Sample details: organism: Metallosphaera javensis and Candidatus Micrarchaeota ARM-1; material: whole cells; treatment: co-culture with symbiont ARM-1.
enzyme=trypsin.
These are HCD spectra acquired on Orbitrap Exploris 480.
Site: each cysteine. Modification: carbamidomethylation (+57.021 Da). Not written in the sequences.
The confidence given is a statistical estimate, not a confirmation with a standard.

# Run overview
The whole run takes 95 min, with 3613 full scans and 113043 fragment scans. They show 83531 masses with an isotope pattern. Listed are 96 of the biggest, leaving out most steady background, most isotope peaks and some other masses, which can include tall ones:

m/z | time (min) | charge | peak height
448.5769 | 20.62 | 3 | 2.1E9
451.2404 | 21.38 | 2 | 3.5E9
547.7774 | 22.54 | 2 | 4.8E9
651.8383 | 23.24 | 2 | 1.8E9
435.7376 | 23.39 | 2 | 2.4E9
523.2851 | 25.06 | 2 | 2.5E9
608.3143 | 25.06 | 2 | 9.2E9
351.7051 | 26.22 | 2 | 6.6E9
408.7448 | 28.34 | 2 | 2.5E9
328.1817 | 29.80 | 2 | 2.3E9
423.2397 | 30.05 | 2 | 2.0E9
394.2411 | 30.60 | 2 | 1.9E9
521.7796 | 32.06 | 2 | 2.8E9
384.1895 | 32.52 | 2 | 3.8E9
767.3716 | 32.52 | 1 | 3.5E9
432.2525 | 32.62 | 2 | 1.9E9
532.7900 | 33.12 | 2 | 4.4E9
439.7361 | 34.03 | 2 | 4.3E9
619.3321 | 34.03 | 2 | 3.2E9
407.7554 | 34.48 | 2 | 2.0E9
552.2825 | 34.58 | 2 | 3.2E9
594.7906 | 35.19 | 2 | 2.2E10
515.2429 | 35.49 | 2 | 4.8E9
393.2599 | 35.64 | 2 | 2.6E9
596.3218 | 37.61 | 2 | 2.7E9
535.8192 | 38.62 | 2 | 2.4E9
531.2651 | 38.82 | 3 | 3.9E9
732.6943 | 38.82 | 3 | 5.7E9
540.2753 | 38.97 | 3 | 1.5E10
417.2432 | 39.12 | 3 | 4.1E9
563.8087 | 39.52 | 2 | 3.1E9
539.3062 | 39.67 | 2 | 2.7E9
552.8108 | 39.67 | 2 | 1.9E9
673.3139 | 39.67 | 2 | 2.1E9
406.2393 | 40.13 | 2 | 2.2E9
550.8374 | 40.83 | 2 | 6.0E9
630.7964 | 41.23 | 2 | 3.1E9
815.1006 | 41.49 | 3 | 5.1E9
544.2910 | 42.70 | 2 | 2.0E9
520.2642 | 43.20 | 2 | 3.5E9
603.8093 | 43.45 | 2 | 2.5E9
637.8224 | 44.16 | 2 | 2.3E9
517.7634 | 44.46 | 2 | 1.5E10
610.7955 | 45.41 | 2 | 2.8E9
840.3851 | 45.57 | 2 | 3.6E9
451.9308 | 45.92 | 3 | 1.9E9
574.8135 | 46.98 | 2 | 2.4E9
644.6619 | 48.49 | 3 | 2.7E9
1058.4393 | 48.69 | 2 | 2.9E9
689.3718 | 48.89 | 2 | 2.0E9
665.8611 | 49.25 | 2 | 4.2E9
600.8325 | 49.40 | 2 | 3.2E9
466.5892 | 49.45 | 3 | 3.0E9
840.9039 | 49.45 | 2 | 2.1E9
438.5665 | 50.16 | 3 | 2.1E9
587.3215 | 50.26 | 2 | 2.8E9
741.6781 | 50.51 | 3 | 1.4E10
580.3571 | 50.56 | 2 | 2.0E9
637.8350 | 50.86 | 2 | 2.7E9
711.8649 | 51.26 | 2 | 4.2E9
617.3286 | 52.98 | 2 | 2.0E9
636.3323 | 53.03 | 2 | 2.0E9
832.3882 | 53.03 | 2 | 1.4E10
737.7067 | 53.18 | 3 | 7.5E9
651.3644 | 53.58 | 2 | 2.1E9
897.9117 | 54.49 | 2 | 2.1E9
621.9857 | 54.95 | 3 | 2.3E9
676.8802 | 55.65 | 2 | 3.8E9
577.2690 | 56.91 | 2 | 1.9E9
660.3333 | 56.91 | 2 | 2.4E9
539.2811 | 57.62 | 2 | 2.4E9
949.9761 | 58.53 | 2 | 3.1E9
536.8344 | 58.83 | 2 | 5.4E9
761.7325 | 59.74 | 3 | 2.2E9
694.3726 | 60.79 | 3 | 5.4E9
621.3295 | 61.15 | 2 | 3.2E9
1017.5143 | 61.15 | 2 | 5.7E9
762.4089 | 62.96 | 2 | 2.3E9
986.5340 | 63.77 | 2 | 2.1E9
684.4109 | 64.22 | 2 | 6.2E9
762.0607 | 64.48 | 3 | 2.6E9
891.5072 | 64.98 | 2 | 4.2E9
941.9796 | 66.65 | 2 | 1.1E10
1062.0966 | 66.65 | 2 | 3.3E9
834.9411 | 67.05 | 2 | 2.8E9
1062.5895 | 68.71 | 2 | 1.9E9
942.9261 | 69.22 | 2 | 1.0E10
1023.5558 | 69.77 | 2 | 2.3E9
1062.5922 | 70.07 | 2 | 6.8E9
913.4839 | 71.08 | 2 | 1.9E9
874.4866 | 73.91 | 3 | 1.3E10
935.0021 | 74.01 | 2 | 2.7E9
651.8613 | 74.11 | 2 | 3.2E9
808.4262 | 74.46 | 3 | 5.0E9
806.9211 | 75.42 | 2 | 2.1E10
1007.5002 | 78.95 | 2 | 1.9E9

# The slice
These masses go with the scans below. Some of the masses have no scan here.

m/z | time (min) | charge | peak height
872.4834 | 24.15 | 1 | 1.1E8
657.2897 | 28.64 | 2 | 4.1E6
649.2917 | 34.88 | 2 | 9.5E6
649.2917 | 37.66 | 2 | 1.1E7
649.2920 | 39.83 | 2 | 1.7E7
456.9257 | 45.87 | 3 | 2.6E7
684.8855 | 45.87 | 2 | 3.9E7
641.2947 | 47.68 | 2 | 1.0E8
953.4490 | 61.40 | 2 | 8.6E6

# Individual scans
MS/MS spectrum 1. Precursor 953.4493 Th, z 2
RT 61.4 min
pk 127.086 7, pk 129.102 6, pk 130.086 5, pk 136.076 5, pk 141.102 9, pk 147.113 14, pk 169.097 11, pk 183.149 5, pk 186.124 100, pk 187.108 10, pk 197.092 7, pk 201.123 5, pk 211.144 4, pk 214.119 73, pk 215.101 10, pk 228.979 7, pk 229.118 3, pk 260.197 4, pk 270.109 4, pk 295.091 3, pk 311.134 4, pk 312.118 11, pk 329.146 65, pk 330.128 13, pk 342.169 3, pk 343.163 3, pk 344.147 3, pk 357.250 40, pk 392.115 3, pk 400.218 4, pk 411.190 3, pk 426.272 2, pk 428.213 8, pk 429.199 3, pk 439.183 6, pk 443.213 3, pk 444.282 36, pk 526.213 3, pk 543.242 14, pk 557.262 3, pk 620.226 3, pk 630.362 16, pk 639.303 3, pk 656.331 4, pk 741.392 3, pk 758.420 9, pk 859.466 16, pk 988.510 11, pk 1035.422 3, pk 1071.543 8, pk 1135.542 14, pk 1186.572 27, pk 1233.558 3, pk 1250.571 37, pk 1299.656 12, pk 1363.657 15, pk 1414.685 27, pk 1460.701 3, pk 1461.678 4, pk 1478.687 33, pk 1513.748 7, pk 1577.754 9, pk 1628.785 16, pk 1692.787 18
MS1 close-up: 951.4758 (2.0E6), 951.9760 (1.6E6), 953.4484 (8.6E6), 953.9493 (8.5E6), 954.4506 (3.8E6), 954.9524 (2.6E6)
Candidates, best first:
1. NVDVDIDM[+15.9949]ETQWSPLK - confident
Fragment matches:
186.124	a2
214.119	b2
329.146	b3
357.250	y3
1250.571	y10
444.282	y4
1478.687	y12
1186.572	y10-64
1414.685	y12-64
1692.787	y14
1628.785	y14-64
859.466	y7
630.362	y5
1363.657	y11
543.242	b5
1135.542	y9
147.113	y1
330.128	internal DVD
1299.656	y11-64
312.118	b3-17
988.510	y8
187.108	internal VD-28
215.101	internal VD
1577.754	y13
758.420	y6
1071.543	y9-64
428.213	b4
1513.748	y13-64
197.092	b2-17
129.102	y1-18
201.123	internal DI-28
183.149	internal PL-28
130.086	y1-17
260.197	y2
400.218	a4
311.134	b3-18
211.144	internal PL
656.331	b6
443.213	internal DVDI
526.213	b5-17
741.392	y6-17
429.199	internal VDVD
392.115	internal DM[+15.9949]E
229.118	internal DI
411.190	b4-17
639.303	b6-17
344.147	internal DID
426.272	y4-18

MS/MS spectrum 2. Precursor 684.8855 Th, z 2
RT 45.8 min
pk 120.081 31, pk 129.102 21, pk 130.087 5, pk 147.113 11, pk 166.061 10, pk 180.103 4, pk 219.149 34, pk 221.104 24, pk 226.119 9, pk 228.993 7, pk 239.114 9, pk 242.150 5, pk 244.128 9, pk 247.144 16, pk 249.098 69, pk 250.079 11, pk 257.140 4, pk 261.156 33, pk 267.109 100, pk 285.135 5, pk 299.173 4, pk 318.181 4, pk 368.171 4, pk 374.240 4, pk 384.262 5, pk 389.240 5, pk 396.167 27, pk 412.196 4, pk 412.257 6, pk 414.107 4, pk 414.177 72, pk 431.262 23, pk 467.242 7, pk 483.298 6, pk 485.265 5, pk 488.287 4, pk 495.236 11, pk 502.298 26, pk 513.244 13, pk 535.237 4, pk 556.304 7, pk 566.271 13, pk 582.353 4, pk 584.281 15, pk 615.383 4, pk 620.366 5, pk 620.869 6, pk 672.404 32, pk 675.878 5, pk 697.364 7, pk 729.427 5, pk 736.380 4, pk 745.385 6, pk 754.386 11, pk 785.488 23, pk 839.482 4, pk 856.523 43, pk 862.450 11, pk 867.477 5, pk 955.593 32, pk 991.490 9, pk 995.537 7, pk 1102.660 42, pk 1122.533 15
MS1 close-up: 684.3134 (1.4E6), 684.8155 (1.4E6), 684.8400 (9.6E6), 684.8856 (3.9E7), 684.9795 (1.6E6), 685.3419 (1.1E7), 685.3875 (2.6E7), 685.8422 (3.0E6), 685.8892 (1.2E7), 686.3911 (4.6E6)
Candidates, best first:
1. EHFVALGIAGINK - confident
Fragment matches:
267.109	b2
414.177	b3
249.098	b2-18
856.523	y9
1102.660	y11
219.149	internal FV-28
261.156	y2
672.404	y7
955.593	y10
120.081	imm F
396.167	b3-18
502.298	y5
785.488	y8
431.262	y4
129.102	y1-18
247.144	internal FV
584.281	b5
566.271	b5-18
513.244	b4
495.236	b4-18
147.113	y1
754.386	b7
244.128	y2-17
239.114	a2
697.364	b6
995.537	b10
620.869	y12^2 iso1
285.135	internal HF
620.366	y12^2
130.087	y1-17
867.477	b8
242.150	internal ALG
675.878	prec-18^2
615.383	y6
299.173	internal GIAG
374.240	y3
318.181	internal FVA
257.140	internal HF-28
736.380	b7-18
839.482	a8

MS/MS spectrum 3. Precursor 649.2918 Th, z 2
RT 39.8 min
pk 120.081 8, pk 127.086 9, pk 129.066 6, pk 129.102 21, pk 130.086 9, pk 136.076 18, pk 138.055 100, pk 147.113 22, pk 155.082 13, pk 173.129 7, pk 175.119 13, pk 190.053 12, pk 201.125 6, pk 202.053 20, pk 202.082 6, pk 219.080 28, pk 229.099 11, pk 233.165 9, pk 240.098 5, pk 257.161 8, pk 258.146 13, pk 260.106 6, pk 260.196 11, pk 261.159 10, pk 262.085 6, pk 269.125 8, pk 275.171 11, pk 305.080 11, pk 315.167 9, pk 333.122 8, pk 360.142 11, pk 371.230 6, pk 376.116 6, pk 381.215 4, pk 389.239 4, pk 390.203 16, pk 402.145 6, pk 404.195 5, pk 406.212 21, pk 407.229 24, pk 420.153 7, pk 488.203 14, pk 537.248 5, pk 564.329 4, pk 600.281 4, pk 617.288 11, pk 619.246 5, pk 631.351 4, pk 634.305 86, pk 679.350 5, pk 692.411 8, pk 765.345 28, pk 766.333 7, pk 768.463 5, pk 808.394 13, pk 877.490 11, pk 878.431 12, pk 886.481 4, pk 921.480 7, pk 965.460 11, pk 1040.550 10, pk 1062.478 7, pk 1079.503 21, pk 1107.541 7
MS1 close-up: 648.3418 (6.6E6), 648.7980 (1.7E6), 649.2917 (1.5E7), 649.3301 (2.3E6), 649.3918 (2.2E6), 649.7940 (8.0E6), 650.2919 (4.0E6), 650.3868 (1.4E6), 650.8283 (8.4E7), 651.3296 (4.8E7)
Candidates, best first:
1. AM[+15.9949]NSLMPMMQK - confident
Fragment matches:
634.305	y5
219.080	b2
765.345	y6
147.113	y1
406.212	y3
129.102	y1-18
1079.503	y9
155.082	b2-64
258.146	y2-17
878.431	y7
617.288	prec-64^2
275.171	y2
360.142	internal MPM
965.460	y8
315.167	internal NSL
130.086	y1-17
269.125	b3-64
333.122	b3
257.161	y2-18
420.153	b4
1062.478	y9-17
402.145	b4-18
537.248	y4
600.281	b6-64

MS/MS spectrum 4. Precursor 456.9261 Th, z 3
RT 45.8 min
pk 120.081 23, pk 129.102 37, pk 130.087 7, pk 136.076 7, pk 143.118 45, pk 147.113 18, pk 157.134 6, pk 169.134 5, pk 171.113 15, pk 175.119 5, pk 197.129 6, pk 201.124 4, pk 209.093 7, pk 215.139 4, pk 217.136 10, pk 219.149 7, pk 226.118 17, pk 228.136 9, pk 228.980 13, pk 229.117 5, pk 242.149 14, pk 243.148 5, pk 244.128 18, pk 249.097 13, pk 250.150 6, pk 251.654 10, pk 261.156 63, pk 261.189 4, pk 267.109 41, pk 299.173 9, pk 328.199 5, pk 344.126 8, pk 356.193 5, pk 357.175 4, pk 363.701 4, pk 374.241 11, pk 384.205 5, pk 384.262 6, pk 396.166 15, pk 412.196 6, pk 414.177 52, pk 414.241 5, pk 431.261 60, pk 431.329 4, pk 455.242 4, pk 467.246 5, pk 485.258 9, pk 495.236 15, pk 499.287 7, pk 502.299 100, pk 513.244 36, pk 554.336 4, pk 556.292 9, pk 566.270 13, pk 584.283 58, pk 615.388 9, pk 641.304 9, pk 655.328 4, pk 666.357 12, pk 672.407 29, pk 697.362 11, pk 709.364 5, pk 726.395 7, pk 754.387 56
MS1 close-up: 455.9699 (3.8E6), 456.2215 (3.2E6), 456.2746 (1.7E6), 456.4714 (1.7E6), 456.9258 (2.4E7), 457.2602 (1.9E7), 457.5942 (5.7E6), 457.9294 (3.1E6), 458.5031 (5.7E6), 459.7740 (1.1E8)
Same neutral mass as scan 2, in a different charge state and at about the same time. The peaks in common include scan 2's b7, y1, y2, y3, y4, y5, y6 and y7.
Candidates, best first:
1. EHFVALGIAGINK - confident
Fragment matches:
502.299	y5
261.156	y2
431.261	y4
584.283	b5
754.387	b7
414.177	b3
143.118	internal VA-28
267.109	b2
129.102	y1-18
513.244	b4
672.407	y7
120.081	imm F
244.128	y2-17
147.113	y1
495.236	b4-18
171.113	internal VA
396.166	b3-18
242.149	internal ALG
249.097	b2-18
566.270	b5-18
697.362	b6
374.241	y3
251.654	y5^2
299.173	internal GIAG
228.136	internal IN
615.388	y6
726.395	a7
130.087	y1-17
356.193	internal AGIN
384.205	internal HFV
455.242	internal HFVA

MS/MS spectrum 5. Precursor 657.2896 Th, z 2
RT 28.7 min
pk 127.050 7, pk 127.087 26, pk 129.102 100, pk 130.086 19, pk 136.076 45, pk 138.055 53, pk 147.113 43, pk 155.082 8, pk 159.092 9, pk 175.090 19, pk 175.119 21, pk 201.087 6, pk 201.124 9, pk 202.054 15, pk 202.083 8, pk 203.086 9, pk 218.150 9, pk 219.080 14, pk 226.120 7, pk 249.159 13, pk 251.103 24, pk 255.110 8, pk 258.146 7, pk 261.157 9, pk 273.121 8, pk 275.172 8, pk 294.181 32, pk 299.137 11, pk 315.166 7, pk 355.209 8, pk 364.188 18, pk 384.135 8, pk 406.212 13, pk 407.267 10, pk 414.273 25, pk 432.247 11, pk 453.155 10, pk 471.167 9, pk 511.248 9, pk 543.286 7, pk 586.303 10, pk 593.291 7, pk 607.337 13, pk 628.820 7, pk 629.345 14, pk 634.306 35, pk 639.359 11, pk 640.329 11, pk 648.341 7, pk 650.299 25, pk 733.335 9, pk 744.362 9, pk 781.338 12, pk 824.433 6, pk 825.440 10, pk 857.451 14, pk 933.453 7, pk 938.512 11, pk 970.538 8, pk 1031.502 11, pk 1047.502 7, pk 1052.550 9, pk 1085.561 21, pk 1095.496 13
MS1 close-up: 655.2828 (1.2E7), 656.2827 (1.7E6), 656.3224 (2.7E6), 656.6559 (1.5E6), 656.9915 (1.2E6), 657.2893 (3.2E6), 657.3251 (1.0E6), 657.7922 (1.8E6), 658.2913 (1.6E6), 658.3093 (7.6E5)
Against scan 3, the neutral mass is about 16.00 Da heavier. The peaks in common include that scan's b2, y1, y2, y3 and y5. Moved by the same mass: that scan's y6 to 781.338, y9 to 1095.496.
Candidates, best first:
1. AM[+15.9949]NSLM[+15.9949]PMMQK - leaning
2. AM[+15.9949]NSLMPM[+15.9949]MQK - doubtful
Same sequence; the site is what is uncertain.
Fragment matches for the leading candidate:
129.102	y1-18
147.113	y1
634.306	y5
130.086	y1-17
219.080	b2
1095.496	y9
406.212	y3
781.338	y6
1031.502	y9-64
275.172	y2
155.082	b2-64
258.146	y2-17

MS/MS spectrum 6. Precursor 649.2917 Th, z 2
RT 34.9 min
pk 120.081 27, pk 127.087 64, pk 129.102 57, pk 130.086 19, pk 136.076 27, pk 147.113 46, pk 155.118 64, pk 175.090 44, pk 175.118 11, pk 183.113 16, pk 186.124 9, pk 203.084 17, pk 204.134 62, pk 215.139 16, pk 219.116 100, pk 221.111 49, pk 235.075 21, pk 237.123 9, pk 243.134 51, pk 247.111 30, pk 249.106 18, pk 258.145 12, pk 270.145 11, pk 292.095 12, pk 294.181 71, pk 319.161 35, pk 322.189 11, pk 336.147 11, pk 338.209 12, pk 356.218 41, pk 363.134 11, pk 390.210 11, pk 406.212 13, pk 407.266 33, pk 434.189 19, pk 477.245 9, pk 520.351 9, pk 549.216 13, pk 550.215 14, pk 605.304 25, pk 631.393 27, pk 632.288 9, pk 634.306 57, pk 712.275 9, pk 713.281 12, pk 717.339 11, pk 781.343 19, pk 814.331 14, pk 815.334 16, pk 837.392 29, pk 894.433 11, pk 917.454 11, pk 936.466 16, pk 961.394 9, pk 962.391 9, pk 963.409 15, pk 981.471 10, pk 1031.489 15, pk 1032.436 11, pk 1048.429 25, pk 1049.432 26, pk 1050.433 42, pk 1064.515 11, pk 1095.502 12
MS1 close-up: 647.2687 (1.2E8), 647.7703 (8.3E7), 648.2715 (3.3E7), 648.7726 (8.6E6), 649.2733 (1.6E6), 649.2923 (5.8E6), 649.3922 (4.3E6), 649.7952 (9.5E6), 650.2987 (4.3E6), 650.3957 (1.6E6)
Same precursor as scan 3, but 5 min earlier. A modification may sit on another residue here, which would move the fragments between the two sites. Recurring here: that scan's y1, y3 and y5.
Candidates, best first:
1. AMNSLM[+15.9949]PMMQK - confident
Fragment matches:
129.102	y1-18
634.306	y5
147.113	y1
175.090	a2
130.086	y1-17
781.343	y6
203.084	b2
406.212	y3
258.145	y2-17
1095.502	y9
917.454	y8-64
894.433	y7
717.339	y6-64

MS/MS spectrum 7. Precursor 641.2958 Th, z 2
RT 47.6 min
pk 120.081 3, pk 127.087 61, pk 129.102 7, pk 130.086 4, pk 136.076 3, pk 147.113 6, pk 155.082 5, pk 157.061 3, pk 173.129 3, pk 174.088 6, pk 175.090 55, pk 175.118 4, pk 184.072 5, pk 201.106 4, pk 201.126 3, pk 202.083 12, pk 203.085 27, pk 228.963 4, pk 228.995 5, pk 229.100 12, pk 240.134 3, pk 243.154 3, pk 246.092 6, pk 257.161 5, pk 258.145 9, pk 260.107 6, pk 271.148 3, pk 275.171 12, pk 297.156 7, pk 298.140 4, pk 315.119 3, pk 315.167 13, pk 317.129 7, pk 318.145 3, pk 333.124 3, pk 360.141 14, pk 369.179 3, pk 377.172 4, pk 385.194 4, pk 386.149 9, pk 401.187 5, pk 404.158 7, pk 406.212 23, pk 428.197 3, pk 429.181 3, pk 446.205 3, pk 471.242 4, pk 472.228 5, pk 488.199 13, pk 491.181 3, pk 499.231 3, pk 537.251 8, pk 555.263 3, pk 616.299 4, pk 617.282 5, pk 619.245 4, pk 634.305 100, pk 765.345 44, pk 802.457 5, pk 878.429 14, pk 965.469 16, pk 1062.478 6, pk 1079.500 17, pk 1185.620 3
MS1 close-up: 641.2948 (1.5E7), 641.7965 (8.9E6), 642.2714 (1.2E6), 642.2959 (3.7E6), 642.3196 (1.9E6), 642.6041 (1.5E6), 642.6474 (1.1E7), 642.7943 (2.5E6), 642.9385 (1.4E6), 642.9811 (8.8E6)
Against scan 6, the neutral mass is about 15.99 Da lighter. The peaks in common include scan 6's b2, y1, y3 and y5. Shifted by that mass: that scan's y6 to 765.345, y7 to 878.429, y9 to 1079.500.
Candidates, best first:
1. AMNSLMPMMQK - confident
Fragment matches:
634.305	y5
175.090	a2
765.345	y6
203.085	b2
406.212	y3
1079.500	y9
965.469	y8
878.429	y7
360.141	internal MPM
315.167	internal NSL
488.199	internal PMMQ
202.083	internal NS
275.171	y2
229.100	internal MP
258.145	y2-17
386.149	b4-18
537.251	y4
129.102	y1-18
317.129	b3
404.158	b4
297.156	internal NSL-18
147.113	y1
174.088	internal NS-28
1062.478	y9-17
260.107	internal MQ
246.092	internal MN
257.161	y2-18
184.072	internal NS-18
617.282	y5-17
201.106	internal MP-28
130.086	y1-17
491.181	internal MPMM
499.231	b5-18
446.205	internal MNSL
333.124	internal MNS

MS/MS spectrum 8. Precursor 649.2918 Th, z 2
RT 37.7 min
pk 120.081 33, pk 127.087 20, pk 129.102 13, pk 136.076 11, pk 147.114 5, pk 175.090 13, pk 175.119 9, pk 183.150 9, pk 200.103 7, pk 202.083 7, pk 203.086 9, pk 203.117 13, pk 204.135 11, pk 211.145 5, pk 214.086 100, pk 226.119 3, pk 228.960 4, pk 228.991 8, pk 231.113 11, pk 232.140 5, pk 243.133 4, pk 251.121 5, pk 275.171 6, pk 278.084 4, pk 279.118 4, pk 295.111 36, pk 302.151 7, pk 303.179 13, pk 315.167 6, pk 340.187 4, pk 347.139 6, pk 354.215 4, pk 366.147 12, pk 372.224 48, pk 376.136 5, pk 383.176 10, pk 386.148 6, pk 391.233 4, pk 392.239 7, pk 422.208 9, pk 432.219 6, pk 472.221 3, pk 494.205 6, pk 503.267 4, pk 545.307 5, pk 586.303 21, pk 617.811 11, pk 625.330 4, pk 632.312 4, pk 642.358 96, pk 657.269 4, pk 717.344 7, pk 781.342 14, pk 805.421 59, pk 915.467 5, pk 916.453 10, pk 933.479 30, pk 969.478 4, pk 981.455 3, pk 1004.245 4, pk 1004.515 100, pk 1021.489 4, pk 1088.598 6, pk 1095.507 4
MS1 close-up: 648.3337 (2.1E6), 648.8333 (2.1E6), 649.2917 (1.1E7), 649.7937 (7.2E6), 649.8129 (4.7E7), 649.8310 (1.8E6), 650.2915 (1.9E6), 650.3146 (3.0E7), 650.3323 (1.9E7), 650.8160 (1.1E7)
The same precursor as scan 6, but 3 min later. A modification may sit on another residue here, which would move the fragments between the two sites. Shared peaks include scan 6's b2, y1, y6 and y9.
Candidates, best first:
1. AMNSLMPMM[+15.9949]QK - fairly confident
Fragment matches:
586.303	y5-64
781.342	y6
129.102	y1-18
175.090	a2
422.208	y3
203.086	b2
717.344	y6-64
386.148	b4-18
275.171	y2
147.114	y1
1095.507	y9
981.455	y8
Further peaks fit a co-eluting peptide: FM[+15.9949]AQYPIEAGR/2 at m/z 649.81, with y1 175.119, y2 232.140, b2 295.111, y3 303.179, b3 366.147, y4 432.219, b4 494.205, y5 545.307, y6 642.358, b5 657.269, y7 805.421, y8 933.479, y9 1004.515

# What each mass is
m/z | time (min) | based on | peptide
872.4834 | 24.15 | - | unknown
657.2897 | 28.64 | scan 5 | AM[+15.9949]NSLM[+15.9949]PMMQK (site uncertain)
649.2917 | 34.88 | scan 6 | AMNSLM[+15.9949]PMMQK
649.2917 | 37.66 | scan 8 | AMNSLMPMM[+15.9949]QK
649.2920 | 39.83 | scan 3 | AM[+15.9949]NSLMPMMQK
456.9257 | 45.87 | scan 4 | EHFVALGIAGINK
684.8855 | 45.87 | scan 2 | EHFVALGIAGINK
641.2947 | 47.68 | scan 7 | AMNSLMPMMQK
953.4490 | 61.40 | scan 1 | NVDVDIDM[+15.9949]ETQWSPLK